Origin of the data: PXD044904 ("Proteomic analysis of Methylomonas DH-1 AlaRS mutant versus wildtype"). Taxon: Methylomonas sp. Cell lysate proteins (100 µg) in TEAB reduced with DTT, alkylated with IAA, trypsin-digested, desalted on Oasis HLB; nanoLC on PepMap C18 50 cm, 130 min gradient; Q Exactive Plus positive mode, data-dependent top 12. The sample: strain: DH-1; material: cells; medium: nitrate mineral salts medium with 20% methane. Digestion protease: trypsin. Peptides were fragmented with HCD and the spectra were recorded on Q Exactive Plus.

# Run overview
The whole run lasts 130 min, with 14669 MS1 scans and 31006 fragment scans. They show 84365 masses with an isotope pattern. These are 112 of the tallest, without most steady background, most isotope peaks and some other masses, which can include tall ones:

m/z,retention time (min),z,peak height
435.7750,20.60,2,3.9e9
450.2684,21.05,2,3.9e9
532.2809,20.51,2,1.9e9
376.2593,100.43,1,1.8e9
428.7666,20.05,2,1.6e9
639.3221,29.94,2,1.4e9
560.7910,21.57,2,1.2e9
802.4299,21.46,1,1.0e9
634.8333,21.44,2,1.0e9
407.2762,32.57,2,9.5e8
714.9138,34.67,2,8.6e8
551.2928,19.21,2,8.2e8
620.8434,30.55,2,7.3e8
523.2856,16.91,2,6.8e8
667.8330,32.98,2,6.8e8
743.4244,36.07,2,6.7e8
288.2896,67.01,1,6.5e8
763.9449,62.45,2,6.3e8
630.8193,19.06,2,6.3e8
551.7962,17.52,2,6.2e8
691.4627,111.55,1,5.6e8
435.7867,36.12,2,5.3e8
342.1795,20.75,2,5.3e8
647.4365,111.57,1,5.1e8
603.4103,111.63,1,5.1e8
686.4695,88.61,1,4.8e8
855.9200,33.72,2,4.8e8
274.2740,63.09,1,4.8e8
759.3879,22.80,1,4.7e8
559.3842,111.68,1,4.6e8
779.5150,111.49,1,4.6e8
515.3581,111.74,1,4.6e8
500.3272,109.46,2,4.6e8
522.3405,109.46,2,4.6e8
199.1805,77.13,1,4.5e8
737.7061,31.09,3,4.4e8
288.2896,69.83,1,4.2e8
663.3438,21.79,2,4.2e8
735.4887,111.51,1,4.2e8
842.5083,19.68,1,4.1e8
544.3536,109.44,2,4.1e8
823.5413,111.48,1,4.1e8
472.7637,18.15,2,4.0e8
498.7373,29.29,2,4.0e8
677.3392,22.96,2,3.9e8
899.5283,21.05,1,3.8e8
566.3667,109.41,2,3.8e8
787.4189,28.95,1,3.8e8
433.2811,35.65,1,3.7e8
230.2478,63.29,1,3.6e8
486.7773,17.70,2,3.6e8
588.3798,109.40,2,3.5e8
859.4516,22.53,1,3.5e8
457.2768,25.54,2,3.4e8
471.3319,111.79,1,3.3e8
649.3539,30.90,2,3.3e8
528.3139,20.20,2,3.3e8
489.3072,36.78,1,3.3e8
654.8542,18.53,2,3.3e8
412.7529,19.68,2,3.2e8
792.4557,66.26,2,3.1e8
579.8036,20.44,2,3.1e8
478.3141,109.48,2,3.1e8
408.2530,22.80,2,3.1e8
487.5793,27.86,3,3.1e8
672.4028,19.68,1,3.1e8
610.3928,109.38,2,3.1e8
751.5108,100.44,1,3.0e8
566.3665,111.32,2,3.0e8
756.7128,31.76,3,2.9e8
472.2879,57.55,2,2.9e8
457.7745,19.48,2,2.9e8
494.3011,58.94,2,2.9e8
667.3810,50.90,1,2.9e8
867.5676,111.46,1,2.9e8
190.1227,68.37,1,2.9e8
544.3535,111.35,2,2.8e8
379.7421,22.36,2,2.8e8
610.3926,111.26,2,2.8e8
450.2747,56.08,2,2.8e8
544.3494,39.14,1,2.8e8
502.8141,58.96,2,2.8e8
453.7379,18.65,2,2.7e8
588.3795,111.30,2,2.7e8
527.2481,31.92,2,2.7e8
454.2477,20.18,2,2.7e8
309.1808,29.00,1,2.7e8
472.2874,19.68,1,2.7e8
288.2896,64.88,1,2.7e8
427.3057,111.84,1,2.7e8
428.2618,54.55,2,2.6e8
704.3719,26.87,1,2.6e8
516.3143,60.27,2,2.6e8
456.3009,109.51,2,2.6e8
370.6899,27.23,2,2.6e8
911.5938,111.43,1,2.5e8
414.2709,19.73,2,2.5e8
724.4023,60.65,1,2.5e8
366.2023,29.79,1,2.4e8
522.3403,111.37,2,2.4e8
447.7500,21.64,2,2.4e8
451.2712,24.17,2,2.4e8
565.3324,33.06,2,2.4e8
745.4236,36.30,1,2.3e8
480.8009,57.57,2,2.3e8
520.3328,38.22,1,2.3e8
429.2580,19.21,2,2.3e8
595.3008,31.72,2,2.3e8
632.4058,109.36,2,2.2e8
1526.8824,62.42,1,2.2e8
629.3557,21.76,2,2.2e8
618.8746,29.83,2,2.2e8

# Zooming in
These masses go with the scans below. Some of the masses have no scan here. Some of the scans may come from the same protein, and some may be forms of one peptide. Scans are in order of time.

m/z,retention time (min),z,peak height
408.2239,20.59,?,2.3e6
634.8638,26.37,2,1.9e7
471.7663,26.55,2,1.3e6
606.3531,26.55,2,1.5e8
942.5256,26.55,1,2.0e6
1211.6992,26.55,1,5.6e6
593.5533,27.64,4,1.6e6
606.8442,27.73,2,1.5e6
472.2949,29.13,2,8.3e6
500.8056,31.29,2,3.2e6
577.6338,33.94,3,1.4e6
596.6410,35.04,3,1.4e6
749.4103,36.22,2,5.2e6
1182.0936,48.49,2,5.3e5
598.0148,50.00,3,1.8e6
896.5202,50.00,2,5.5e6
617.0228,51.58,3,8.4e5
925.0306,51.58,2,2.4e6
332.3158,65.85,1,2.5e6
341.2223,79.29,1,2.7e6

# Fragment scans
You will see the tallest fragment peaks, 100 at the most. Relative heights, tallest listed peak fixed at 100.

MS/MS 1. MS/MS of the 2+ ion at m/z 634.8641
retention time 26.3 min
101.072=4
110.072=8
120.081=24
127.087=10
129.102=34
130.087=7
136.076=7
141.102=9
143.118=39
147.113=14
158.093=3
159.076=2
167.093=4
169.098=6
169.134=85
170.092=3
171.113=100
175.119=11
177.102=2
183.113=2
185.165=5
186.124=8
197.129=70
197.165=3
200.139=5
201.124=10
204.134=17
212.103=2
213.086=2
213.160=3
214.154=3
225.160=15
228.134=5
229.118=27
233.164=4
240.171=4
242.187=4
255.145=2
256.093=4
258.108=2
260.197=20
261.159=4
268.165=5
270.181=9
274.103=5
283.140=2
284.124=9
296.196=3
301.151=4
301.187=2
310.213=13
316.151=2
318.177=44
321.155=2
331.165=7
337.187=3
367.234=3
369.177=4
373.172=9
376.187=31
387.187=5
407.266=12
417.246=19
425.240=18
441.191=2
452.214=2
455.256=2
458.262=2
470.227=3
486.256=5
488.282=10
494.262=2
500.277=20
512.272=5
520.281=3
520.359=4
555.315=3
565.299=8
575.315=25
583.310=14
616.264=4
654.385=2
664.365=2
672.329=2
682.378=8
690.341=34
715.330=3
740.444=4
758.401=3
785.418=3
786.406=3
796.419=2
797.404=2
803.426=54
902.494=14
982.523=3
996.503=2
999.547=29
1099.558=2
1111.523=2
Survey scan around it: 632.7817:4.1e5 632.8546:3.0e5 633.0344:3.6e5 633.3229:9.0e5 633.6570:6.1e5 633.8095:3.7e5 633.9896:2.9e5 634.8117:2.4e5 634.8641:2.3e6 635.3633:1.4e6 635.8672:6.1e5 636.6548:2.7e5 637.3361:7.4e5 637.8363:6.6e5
Rank 1: no reliable match

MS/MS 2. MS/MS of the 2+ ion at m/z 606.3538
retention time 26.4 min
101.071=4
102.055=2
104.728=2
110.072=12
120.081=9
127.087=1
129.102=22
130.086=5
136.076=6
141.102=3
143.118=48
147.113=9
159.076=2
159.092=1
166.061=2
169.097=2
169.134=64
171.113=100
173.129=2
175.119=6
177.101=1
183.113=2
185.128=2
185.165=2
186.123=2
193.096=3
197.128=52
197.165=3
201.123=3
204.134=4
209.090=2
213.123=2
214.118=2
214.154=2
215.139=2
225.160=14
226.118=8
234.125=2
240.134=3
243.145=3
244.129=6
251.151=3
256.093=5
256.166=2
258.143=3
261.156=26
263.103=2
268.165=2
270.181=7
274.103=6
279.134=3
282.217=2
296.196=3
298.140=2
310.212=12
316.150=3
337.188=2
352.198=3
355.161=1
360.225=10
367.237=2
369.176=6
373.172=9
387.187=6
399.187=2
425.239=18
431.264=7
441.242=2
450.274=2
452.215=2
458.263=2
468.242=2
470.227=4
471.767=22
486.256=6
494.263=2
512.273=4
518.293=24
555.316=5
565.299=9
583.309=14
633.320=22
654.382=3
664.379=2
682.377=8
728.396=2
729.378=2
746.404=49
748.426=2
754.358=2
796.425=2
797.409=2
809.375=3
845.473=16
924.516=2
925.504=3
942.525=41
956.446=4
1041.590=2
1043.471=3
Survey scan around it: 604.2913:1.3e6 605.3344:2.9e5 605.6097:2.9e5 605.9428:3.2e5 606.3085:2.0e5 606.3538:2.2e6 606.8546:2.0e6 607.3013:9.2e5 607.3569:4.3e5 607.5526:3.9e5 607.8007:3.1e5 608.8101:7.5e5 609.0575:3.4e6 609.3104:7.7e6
Rank 1: VAVPVIDSAVNK
Assignment confidence: secure
Peak identities: 129.102: y1-H2O, 130.086: y1-NH3, 143.118: a2, 147.113: y1, 159.076: internal-SA, 169.134: internal-VP-CO, 171.113: b2, 186.123: internal-VN-CO, 197.128: internal-VP, 214.118: internal-VN, 240.134: internal-SAV-H2O, 243.145: y2-H2O, 244.129: y2-NH3, 256.093: internal-DSA-H2O, 258.143: internal-SAV, 261.156: y2, 268.165: internal-AVP, 270.181: b3, 274.103: internal-DSA, 296.196: internal-VPV, 298.140: internal-IDS-H2O, 310.212: internal-PVI, 316.150: internal-IDS, 360.225: y3, 367.237: b4, 373.172: internal-DSAV, 387.187: internal-IDSA, 425.239: internal-PVID, 431.264: y4, 471.767: y9²⁺, 512.273: internal-PVIDS, 518.293: y5, 583.309: internal-PVIDSA, 633.320: y6, 728.396: y7-H2O, 729.378: y7-NH3, 746.404: y7, 845.473: y8, 924.516: y9-H2O, 925.504: y9-NH3, 942.525: y9, 1041.590: y10

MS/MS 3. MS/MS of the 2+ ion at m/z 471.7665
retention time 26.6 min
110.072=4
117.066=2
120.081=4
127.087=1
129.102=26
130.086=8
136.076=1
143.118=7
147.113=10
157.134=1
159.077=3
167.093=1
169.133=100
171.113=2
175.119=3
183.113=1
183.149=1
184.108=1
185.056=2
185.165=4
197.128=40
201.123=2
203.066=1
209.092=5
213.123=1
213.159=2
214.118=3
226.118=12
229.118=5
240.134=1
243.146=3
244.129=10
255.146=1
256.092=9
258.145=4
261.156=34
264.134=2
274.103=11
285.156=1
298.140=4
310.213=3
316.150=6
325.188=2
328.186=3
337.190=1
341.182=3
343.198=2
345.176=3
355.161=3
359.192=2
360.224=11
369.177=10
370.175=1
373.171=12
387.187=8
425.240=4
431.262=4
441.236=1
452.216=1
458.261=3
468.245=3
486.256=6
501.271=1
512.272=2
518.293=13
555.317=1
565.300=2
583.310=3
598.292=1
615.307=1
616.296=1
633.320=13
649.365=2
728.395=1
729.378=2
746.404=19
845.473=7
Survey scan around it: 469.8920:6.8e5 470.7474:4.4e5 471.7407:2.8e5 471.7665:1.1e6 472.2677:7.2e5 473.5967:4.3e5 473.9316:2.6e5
Compared with scan 2, this peptide measures about 269.17 Da lighter. The two peak together, so the shorter may have broken off the longer in the ion source. Shared peaks include scan 2's y1, y2, y3, y4, y5, y6, y7 and y8.
Rank 1: PVIDSAVNK
Assignment confidence: secure
Peak identities: 129.102: y1-H2O, 130.086: y1-NH3, 143.118: internal-AV-CO, 147.113: y1, 159.077: internal-SA, 169.133: a2, 171.113: internal-AV, 185.056: internal-DS-H2O, 185.165: internal-VI-CO, 197.128: b2, 201.123: internal-ID-CO, 203.066: internal-DS, 213.159: internal-VI, 214.118: internal-VN, 229.118: internal-ID, 240.134: internal-SAV-H2O, 243.146: y2-H2O, 244.129: y2-NH3, 256.092: internal-DSA-H2O, 258.145: internal-SAV, 261.156: y2, 274.103: internal-DSA, 285.156: internal-AVN, 298.140: internal-IDS-H2O, 310.213: b3, 316.150: internal-IDS, 328.186: internal-VID, 343.198: y3-NH3, 360.224: y3, 373.171: internal-DSAV, 387.187: internal-IDSA, 425.240: b4, 431.262: y4, 501.271: y5-NH3, 512.272: b5, 518.293: y5, 555.317: a6, 565.300: b6-H2O, 583.310: b6, 615.307: y6-H2O, 616.296: y6-NH3, 633.320: y6, 728.395: y7-H2O, 729.378: y7-NH3, 746.404: y7, 845.473: y8

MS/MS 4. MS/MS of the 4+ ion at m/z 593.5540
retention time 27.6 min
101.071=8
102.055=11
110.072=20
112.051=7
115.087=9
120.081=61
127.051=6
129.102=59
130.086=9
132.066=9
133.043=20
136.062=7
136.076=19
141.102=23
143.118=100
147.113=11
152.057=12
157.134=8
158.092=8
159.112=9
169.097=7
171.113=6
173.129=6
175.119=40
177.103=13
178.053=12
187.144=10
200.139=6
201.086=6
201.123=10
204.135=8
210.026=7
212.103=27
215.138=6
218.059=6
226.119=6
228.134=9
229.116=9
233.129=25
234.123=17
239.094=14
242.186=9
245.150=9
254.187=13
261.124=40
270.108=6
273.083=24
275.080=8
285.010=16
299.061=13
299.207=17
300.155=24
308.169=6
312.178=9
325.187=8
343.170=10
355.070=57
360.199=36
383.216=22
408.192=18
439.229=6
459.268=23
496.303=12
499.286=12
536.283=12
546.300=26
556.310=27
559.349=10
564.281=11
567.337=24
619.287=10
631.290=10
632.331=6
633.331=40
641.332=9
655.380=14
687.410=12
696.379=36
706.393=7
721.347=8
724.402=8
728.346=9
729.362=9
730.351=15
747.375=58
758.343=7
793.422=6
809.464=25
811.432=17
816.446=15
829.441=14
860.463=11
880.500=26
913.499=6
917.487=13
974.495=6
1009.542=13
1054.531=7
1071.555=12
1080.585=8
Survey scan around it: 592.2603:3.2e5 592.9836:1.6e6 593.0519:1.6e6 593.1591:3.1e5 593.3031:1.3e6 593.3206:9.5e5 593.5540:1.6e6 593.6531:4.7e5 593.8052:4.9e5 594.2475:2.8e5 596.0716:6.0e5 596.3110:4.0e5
Rank 1: KGDVVGVSSVC(+57.02)GGSAEAIEAIAHR isolated at M+2
Assignment confidence: secure
Peak identities: 102.055: imm E, 110.072: imm H, 133.043: imm C(cam), 158.092: y1-NH3, 169.097: b2-NH3, 175.119: y1, 275.080: internal-C(+57.02)GG, 312.178: y2, 383.216: y3, 496.303: y4, 499.286: b5, 556.310: b6, 564.281: b12-H2O²⁺, 567.337: y5, 632.331: y13-H2O²⁺, 641.332: y13²⁺, 655.380: b7, 696.379: y6, 721.347: y14²⁺, 724.402: b8-H2O, 809.464: y7, 811.432: b9-H2O, 829.441: b9, 880.500: y8, 1009.542: y9, 1080.585: y10

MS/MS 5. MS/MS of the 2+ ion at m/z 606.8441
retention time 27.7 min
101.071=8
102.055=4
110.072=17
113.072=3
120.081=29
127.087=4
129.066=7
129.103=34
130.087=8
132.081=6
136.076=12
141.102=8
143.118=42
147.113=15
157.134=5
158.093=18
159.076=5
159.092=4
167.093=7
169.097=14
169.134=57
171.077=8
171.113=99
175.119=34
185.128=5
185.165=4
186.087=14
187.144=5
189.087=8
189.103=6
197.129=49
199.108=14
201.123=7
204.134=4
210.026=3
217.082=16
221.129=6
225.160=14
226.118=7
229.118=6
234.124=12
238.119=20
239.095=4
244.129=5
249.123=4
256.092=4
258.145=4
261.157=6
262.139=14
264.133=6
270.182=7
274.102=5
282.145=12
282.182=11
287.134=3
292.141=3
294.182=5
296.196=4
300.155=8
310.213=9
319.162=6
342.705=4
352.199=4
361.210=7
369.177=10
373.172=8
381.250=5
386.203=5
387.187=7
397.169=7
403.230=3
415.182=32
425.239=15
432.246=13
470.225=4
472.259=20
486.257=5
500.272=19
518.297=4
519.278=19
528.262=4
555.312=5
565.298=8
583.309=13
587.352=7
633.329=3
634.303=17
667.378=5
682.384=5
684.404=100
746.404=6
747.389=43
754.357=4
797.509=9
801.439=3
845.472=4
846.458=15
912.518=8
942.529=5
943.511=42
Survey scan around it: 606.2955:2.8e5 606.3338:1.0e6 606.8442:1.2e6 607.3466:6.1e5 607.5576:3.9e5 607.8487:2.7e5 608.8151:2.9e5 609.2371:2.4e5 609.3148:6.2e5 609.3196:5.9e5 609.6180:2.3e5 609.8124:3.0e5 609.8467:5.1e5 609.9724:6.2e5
Relative to scan 2, this peptide measures about 0.98 Da heavier. The peaks in common include scan 2's b2, b3 and y1. Shifted by that mass: scan 2's y2 to 262.139, y3 to 361.210, y4 to 432.246, y5 to 519.278, y6 to 634.303.
Rank 1: VAVPVIDSAVN(+0.98)K
Assignment confidence: secure
Peak identities: 129.103: y1-H2O, 130.087: y1-NH3, 143.118: a2, 147.113: y1, 171.113: b2, 244.129: y2-H2O, 256.092: internal-DSA-H2O, 258.145: internal-SAV, 262.139: y2, 270.182: b3, 274.102: internal-DSA, 296.196: internal-VPV, 310.213: internal-PVI, 361.210: y3, 373.172: internal-DSAV, 387.187: internal-IDSA, 425.239: internal-PVID, 432.246: y4, 472.259: y9²⁺, 519.278: y5, 583.309: internal-PVIDSA, 634.303: y6, 747.389: y7, 846.458: y8, 943.511: y9

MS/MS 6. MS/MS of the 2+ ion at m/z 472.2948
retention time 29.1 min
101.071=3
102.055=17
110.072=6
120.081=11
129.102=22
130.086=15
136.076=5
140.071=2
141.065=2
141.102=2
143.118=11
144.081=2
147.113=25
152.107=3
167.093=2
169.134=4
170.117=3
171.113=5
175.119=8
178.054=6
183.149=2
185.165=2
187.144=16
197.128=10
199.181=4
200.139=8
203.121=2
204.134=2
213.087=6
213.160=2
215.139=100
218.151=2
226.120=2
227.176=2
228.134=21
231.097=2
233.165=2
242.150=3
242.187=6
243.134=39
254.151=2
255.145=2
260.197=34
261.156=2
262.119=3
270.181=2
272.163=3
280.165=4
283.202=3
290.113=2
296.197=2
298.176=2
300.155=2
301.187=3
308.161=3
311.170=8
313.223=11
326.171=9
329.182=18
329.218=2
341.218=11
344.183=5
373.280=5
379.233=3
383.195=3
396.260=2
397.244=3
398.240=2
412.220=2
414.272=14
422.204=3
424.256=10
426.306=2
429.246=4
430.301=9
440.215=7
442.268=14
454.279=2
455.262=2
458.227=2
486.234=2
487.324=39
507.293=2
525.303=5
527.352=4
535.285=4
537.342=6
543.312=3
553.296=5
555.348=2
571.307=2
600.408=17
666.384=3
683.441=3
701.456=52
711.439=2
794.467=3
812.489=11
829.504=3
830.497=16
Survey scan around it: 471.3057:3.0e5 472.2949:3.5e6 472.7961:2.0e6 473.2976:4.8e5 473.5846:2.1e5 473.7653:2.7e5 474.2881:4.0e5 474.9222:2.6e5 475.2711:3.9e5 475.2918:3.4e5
Rank 1: LETLGGILK
Assignment confidence: secure
Peak identities: 102.055: imm E, 129.102: y1-H2O, 130.086: y1-NH3, 143.118: internal-LG-CO, 147.113: y1, 171.113: internal-LG, 199.181: internal-IL-CO, 213.087: internal-ET-H2O, 215.139: a2, 227.176: internal-IL, 228.134: internal-LGG, 231.097: internal-ET, 242.187: y2-H2O, 243.134: b2, 254.151: internal-TLG-H2O, 260.197: y2, 272.163: internal-TLG, 326.171: b3-H2O, 329.182: internal-TLGG, 341.218: internal-LGGI, 344.183: b3, 373.280: y3, 430.301: y4, 487.324: y5, 543.312: a6, 553.296: b6-H2O, 571.307: b6, 600.408: y6, 666.384: b7-H2O, 683.441: y7-H2O, 701.456: y7, 812.489: y8-H2O, 830.497: y8

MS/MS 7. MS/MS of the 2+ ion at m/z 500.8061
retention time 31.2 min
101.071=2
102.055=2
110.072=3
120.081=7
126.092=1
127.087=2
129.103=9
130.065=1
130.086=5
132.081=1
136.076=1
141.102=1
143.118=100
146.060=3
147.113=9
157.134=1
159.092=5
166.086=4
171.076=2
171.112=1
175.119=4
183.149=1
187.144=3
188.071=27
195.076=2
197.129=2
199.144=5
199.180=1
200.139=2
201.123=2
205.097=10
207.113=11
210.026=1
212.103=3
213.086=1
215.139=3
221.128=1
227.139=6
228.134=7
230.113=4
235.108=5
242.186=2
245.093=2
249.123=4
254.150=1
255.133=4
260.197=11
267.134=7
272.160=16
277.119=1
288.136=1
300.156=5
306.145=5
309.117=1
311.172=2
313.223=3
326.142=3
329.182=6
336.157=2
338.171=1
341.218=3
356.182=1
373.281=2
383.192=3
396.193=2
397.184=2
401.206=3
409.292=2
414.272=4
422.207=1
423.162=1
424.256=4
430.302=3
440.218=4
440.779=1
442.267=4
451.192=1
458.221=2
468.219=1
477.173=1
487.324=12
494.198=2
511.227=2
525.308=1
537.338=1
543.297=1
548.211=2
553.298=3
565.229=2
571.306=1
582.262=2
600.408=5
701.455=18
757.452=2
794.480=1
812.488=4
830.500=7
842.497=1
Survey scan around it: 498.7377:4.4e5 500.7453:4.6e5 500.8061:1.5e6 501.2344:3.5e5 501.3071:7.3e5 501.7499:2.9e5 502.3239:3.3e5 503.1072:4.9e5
Compared with scan 6, the neutral mass is about 57.02 Da heavier. Recurring here: scan 6's y1, y2, y3, y4, y5, y6, y7 and y8. Shifted by that mass: scan 6's b2 to 300.156, b3 to 401.206.
Rank 1: (+57.02)-LETLGGILK
Assignment confidence: probable
Peak identities: 102.055: imm E, 129.103: y1-H2O, 130.086: y1-NH3, 143.118: a1, 147.113: y1, 171.112: b1, 187.144: internal-TL-CO, 197.129: internal-TL-H2O, 215.139: internal-TL, 228.134: internal-LGG, 242.186: y2-H2O, 260.197: y2, 272.160: a2, 300.156: b2, 329.182: internal-TLGG, 341.218: internal-LGGI, 373.281: y3, 383.192: b3-H2O, 401.206: b3, 430.302: y4, 487.324: y5, 553.298: b5-H2O, 571.306: b5, 600.408: y6, 701.455: y7, 812.488: y8-H2O, 830.500: y8

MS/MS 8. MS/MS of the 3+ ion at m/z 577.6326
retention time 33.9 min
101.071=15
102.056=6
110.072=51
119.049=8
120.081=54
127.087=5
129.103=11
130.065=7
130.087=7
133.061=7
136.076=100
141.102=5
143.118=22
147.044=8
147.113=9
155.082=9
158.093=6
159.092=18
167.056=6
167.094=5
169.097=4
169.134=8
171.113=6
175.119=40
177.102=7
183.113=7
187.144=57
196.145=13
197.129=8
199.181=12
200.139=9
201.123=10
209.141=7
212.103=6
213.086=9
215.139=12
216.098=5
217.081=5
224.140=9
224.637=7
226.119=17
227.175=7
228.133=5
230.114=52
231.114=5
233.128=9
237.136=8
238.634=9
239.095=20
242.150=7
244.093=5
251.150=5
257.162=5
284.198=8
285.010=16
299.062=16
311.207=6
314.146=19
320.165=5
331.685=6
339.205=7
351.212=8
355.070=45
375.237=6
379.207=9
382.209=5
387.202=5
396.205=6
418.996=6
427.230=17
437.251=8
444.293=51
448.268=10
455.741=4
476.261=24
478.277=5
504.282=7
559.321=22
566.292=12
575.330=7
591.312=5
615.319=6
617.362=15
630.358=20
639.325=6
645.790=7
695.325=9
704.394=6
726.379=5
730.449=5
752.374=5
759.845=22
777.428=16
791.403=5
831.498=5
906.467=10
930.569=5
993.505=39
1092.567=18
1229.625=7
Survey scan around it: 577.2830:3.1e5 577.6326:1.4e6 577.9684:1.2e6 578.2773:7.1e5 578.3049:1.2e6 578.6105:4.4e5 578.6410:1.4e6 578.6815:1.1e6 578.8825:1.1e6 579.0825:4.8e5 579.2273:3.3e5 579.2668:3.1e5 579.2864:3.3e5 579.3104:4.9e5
Rank 1: YPGALHVSEFADGLVR
Assignment confidence: secure
Peak identities: 102.056: imm E, 110.072: imm H, 120.081: imm F, 136.076: imm Y, 158.093: y1-NH3, 175.119: y1, 226.119: internal-PGA, 233.128: a2, 242.150: internal-GAL, 244.093: internal-ADG, 257.162: y2-NH3, 320.165: b6²⁺, 339.205: internal-PGAL, 379.207: internal-GALH, 437.251: internal-LHVS, 444.293: y4, 476.261: internal-PGALH, 559.321: y5, 575.330: internal-PGALHV, 615.319: y11²⁺, 630.358: y6, 639.325: b6, 777.428: y7, 906.467: y8, 993.505: y9, 1092.567: y10, 1229.625: y11

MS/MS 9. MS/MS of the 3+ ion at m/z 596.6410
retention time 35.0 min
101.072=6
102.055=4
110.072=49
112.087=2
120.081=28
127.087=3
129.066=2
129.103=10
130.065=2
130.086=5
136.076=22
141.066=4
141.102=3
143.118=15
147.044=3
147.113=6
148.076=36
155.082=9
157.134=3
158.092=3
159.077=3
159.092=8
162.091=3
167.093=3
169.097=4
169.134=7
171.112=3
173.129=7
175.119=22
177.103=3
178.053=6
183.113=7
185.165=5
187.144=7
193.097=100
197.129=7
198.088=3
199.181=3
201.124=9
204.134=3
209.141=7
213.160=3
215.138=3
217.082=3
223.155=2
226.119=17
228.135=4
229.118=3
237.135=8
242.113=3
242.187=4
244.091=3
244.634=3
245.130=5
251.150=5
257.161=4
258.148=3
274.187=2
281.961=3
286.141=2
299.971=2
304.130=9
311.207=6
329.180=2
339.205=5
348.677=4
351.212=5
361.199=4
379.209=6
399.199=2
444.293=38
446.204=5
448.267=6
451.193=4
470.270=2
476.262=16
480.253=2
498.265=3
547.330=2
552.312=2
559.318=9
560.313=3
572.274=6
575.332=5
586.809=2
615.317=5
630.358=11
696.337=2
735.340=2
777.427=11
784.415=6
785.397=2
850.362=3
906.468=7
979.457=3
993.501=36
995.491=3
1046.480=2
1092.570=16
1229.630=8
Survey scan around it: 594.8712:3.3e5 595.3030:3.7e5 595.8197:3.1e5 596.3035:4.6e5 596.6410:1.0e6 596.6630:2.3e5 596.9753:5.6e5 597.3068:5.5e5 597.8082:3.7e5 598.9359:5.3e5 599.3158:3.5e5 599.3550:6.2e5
Compared with scan 8, the neutral mass is about 57.03 Da heavier. Shared peaks include scan 8's y5, y6, y7, y8, y9, y10, y11 and y11²⁺. Shifted by that mass, divided by the ion's charge: that scan's b6²⁺ to 348.677.
Rank 1: (+57.02)-YPGALHVSEFADGLVR
Assignment confidence: probable
Peak identities: 101.072: internal-GA-CO, 102.055: imm E, 110.072: imm H, 112.087: imm R-NH3, 120.081: imm F, 127.087: internal-PG-CO, 129.066: internal-GA, 136.076: imm Y, 143.118: internal-GL-CO, 155.082: internal-PG, 158.092: y1-NH3, 171.112: internal-GL, 175.119: y1, 185.165: internal-LV-CO, 193.097: a1, 209.141: internal-HV-CO, 213.160: internal-LV, 217.082: internal-SE, 223.155: internal-LH-CO, 226.119: internal-PGA, 237.135: internal-HV, 244.091: internal-ADG, 251.150: internal-LH, 257.161: y2-NH3, 274.187: y2, 286.141: internal-DGL, 339.205: internal-PGAL, 348.677: b6²⁺, 379.209: internal-GALH, 444.293: y4, 446.204: b4, 476.262: internal-PGALH, 559.318: y5, 575.332: internal-PGALHV, 615.317: y11²⁺, 630.358: y6, 777.427: y7, 784.415: y15²⁺, 906.468: y8, 993.501: y9, 1092.570: y10, 1229.630: y11

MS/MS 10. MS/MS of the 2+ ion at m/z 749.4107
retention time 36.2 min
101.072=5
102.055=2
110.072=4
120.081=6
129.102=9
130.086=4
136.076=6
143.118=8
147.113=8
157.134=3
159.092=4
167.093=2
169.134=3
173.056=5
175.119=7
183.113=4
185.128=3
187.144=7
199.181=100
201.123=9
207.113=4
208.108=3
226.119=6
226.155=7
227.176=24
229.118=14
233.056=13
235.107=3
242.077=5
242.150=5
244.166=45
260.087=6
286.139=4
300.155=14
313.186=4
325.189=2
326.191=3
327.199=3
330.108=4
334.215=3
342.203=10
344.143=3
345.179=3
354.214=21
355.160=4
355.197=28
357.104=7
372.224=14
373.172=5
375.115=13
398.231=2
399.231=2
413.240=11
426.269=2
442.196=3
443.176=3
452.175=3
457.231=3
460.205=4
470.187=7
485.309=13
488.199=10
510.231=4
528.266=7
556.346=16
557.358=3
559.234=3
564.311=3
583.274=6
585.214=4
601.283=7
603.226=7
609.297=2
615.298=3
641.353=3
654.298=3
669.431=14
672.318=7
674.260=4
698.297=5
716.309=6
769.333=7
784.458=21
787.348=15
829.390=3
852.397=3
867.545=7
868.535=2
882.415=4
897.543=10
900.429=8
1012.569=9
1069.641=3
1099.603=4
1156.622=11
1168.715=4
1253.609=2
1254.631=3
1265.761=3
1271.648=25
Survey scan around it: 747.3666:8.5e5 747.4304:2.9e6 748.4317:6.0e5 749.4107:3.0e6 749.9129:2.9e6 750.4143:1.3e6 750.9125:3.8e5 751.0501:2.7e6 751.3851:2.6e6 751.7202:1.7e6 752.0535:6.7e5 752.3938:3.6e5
Rank 1: LLDGSDIDLAIQPK
Assignment confidence: secure
Peak identities: 101.072: imm Q, 129.102: y1-H2O, 130.086: y1-NH3, 147.113: y1, 157.134: internal-LA-CO, 173.056: internal-DG, 185.128: internal-LA, 199.181: a2, 201.123: internal-LD-CO, 226.119: internal-QP, 226.155: y2-H2O, 227.176: b2, 229.118: internal-LD, 242.077: internal-DGS-H2O, 242.150: internal-IQ, 244.166: y2, 260.087: internal-DGS, 286.139: internal-LDG, 300.155: internal-DLA, 313.186: internal-AIQ, 342.203: b3, 344.143: internal-DID, 354.214: y3-H2O, 355.197: y3-NH3, 372.224: y3, 373.172: internal-LDGS, 375.115: internal-DGSD, 413.240: internal-IDLA, 426.269: internal-LAIQ, 457.231: internal-DIDL, 485.309: y4, 556.346: y5, 583.274: b6-H2O, 601.283: b6, 669.431: y6, 784.458: y7, 829.390: b8, 897.543: y8, 1012.569: y9, 1099.603: y10, 1156.622: y11, 1254.631: y12-NH3, 1271.648: y12

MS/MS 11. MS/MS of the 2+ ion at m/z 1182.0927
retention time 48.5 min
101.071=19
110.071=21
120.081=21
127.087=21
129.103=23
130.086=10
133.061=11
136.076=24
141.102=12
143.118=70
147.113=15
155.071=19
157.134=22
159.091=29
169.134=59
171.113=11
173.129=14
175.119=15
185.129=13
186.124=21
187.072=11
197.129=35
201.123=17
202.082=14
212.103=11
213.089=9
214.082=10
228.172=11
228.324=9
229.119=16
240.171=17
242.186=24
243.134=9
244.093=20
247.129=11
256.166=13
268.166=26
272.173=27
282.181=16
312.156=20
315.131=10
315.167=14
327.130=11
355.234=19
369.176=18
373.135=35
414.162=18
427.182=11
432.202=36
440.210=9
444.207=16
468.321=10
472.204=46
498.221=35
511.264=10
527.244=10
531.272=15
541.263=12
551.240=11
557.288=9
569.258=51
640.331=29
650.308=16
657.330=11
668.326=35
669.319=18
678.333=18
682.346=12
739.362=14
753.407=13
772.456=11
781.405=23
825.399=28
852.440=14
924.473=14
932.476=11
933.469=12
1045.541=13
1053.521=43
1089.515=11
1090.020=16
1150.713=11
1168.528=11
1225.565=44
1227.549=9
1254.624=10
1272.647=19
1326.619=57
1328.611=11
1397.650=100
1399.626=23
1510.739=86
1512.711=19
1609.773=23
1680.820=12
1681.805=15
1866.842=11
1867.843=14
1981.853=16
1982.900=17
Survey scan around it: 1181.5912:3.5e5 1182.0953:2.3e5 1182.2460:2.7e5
Rank 1: AIPVN(+0.98)GEAVIATGDEVFFVC(+57.02)PR isolated at M+1
Assignment confidence: probable
Peak identities: 120.081: imm F, 157.134: a2, 175.119: y1, 185.129: b2, 272.173: y2, 282.181: b3, 312.156: internal-PVN(+0.98), 355.234: internal-AVIA, 369.176: internal-PVN(+0.98)G, 373.135: internal-N(+0.98)GEA, 432.202: y3, 498.221: internal-PVN(+0.98)GE, 531.272: y4, 569.258: internal-PVN(+0.98)GEA, 678.333: y5, 682.346: b7, 825.399: y6, 852.440: b9, 924.473: y7, 1053.521: y8, 1089.515: y20²⁺, 1090.020: y20²⁺ M+1, 1168.528: y9, 1225.565: y10, 1326.619: y11, 1397.650: y12, 1510.739: y13, 1609.773: y14, 1680.820: y15

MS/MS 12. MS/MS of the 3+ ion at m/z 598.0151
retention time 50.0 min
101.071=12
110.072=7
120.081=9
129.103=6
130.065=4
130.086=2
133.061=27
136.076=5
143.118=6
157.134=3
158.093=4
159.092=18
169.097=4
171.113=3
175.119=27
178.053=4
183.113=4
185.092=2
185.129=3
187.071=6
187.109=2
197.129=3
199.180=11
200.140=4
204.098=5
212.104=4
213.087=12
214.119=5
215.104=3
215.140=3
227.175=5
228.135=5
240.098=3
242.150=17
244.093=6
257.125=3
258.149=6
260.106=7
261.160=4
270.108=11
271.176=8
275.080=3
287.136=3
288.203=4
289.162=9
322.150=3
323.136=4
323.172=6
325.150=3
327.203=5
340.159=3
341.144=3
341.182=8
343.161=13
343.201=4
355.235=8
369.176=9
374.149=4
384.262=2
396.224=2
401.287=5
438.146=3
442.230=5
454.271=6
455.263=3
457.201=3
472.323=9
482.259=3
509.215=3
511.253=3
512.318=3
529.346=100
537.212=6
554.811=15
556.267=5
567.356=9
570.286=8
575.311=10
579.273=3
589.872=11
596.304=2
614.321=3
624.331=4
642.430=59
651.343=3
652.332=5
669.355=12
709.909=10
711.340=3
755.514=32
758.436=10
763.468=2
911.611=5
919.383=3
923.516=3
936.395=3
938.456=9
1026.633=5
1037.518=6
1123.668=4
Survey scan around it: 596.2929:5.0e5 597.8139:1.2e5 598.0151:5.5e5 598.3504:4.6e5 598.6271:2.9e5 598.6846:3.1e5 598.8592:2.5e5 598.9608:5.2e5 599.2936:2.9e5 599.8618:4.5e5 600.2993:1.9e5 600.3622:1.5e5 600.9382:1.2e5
Rank 1: VDQVNLPDGVILGALIR
Assignment confidence: secure
Peak identities: 101.071: imm Q, 143.118: internal-LG-CO, 157.134: internal-AL-CO, 158.093: y1-NH3, 171.113: internal-LG, 175.119: y1, 185.092: internal-PD-CO, 185.129: internal-AL, 187.109: a2, 199.180: internal-IL-CO, 200.140: internal-QV-CO, 213.087: internal-PD, 214.119: internal-VN, 215.104: b2, 227.175: internal-IL, 228.135: internal-QV, 242.150: internal-LGA, 244.093: internal-DQ, 270.108: internal-PDG, 271.176: y2-NH3, 288.203: y2, 325.150: b3-H2O, 327.203: internal-VNL, 343.161: b3, 355.235: internal-ILGA, 369.176: internal-PDGV, 384.262: y3-NH3, 401.287: y3, 442.230: b4, 455.263: internal-QVNL, 457.201: internal-DQVN, 472.323: y4, 482.259: internal-PDGVI, 512.318: y5-NH3, 529.346: y5, 556.267: b5, 642.430: y6, 651.343: b6-H2O, 652.332: b6-NH3, 669.355: b6, 755.514: y7, 911.611: y9, 938.456: b9, 1026.633: y10, 1037.518: b10

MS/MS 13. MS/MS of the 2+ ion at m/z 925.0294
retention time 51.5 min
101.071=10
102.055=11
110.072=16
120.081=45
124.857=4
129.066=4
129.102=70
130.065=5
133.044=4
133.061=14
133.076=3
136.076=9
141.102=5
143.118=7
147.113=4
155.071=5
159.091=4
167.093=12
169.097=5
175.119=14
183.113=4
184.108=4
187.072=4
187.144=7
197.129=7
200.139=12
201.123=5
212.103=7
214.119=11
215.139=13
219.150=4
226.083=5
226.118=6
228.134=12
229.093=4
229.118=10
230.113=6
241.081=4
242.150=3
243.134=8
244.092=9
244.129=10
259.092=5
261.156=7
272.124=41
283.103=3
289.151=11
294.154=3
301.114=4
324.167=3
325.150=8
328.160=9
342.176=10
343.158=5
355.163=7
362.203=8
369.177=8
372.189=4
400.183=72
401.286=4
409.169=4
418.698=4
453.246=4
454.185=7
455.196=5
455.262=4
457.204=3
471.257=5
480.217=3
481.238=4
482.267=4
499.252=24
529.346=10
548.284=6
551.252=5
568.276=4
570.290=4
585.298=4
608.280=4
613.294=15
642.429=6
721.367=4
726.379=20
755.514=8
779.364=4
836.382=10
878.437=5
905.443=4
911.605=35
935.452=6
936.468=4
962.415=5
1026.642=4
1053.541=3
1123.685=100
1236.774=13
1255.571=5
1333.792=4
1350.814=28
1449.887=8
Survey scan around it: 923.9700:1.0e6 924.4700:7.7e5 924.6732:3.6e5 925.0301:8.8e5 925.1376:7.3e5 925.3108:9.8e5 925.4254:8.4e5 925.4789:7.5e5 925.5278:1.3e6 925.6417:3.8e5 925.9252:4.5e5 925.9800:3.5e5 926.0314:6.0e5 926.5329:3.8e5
Against scan 12, the neutral mass is about 57.02 Da heavier. The peaks in common include scan 12's y1, y3, y5, y6, y7 and y9. Shifted by that mass: that scan's b2 to 272.124, b3 to 400.183, b4 to 499.252, b5 to 613.294, b6 to 726.379.
Rank 1: (+57.02)-VDQVNLPDGVILGALIR
Assignment confidence: favoured
Peak identities: 101.071: imm Q, 129.066: internal-GA, 129.102: a1, 175.119: y1, 200.139: internal-QV-CO, 214.119: internal-VN, 228.134: internal-QV, 242.150: internal-LGA, 244.092: internal-DQ, 244.129: a2, 272.124: b2, 342.176: internal-QVN, 369.177: internal-PDGV, 372.189: a3, 400.183: b3, 401.286: y3, 455.262: internal-QVNL, 457.204: internal-DQVN, 471.257: a4, 481.238: b4-H2O, 499.252: b4, 529.346: y5, 585.298: a5, 613.294: b5, 642.429: y6, 726.379: b6, 755.514: y7, 911.605: y9, 1123.685: y11, 1236.774: y12, 1333.792: y13-NH3, 1350.814: y13, 1449.887: y14

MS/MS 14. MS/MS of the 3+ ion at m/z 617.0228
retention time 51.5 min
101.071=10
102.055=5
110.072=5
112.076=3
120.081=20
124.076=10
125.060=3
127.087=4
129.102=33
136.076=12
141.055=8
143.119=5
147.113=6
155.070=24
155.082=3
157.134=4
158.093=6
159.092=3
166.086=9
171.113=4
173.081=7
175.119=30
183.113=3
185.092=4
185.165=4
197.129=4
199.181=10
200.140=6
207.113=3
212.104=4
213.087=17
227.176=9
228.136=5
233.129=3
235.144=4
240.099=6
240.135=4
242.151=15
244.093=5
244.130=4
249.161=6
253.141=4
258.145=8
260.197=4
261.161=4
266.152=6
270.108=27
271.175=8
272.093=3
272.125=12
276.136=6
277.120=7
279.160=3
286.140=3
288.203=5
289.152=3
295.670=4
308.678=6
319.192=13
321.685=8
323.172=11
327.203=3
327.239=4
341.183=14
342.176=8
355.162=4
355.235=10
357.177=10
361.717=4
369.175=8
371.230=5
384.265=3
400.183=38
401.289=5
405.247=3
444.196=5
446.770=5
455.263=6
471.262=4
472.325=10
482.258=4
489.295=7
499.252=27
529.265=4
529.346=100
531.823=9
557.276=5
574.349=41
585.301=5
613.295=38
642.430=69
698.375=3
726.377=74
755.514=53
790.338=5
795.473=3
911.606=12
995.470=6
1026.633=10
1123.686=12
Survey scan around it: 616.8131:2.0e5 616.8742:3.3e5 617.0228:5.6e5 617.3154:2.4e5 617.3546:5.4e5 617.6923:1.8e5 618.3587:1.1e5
Compared with scan 12, this peptide measures about 57.02 Da heavier. Recurring here: that scan's y2, y3, y4, y5, y6, y7, y9 and y10. Moved by the same mass: that scan's b2 to 272.125, b3 to 400.183, b4 to 499.252, b5 to 613.295, b6 to 726.377.
Rank 1: (+57.02)-VDQVNLPDGVILGALIR
Assignment confidence: favoured
Peak identities: 101.071: imm Q, 129.102: a1, 143.119: internal-LG-CO, 158.093: y1-NH3, 171.113: internal-LG, 175.119: y1, 185.092: internal-PD-CO, 199.181: internal-IL-CO, 200.140: internal-QV-CO, 213.087: internal-PD, 227.176: internal-IL, 228.136: internal-QV, 242.151: internal-LGA, 244.093: internal-DQ, 244.130: a2, 270.108: internal-PDG, 271.175: y2-NH3, 272.125: b2, 288.203: y2, 327.203: internal-VNL, 342.176: internal-QVN, 355.235: internal-ILGA, 369.175: internal-PDGV, 384.265: y3-NH3, 400.183: b3, 401.289: y3, 455.263: internal-QVNL, 472.325: y4, 482.258: internal-PDGVI, 499.252: b4, 529.346: y5, 585.301: a5, 613.295: b5, 642.430: y6, 726.377: b6, 755.514: y7, 911.606: y9, 1026.633: y10, 1123.686: y11

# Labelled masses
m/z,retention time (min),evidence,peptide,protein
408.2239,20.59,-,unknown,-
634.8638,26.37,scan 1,unknown,-
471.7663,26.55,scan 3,PVIDSAVNK,rpsT
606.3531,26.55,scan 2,VAVPVIDSAVNK,rpsT
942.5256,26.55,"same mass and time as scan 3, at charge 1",PVIDSAVNK,rpsT
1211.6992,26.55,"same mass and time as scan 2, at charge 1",VAVPVIDSAVNK,rpsT
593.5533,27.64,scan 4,KGDVVGVSSVC(+57.02)GGSAEAIEAIAHR isolated at M+2,trkA
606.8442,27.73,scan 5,VAVPVIDSAVN(+0.98)K,rpsT
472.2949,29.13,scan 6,LETLGGILK,trkA
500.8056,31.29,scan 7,(+57.02)-LETLGGILK,trkA
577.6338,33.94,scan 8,YPGALHVSEFADGLVR,trkA
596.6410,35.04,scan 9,(+57.02)-YPGALHVSEFADGLVR,trkA
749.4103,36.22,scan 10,LLDGSDIDLAIQPK,trkA
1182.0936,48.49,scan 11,AIPVN(+0.98)GEAVIATGDEVFFVC(+57.02)PR isolated at M+1,trkA
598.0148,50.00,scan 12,VDQVNLPDGVILGALIR,trkA
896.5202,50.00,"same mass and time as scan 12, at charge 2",VDQVNLPDGVILGALIR,trkA
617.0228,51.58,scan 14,(+57.02)-VDQVNLPDGVILGALIR (uncertain),"trkA, if the peptide is right"
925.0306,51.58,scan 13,(+57.02)-VDQVNLPDGVILGALIR (uncertain),"trkA, if the peptide is right"
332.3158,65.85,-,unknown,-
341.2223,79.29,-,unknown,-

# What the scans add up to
- Scans 2, 3 and 5: 2 peptides of Small ribosomal subunit protein bS20 (rpsT, A0A291IFF2, Methylomonas koyamae). These scans cover residues 53-64 of its 87 residues.
- Scans 4, 6, 7, 8, 9, 10, 11 and 12: 6 peptides of Trk system potassium uptake protein TrkA (trkA, A0A177NKY6, Methylomonas koyamae). These scans cover residues 136-151, 191-212, 335-357, 361-384 and 396-412 of its 451 residues. Scans 13 and 14 may belong here too.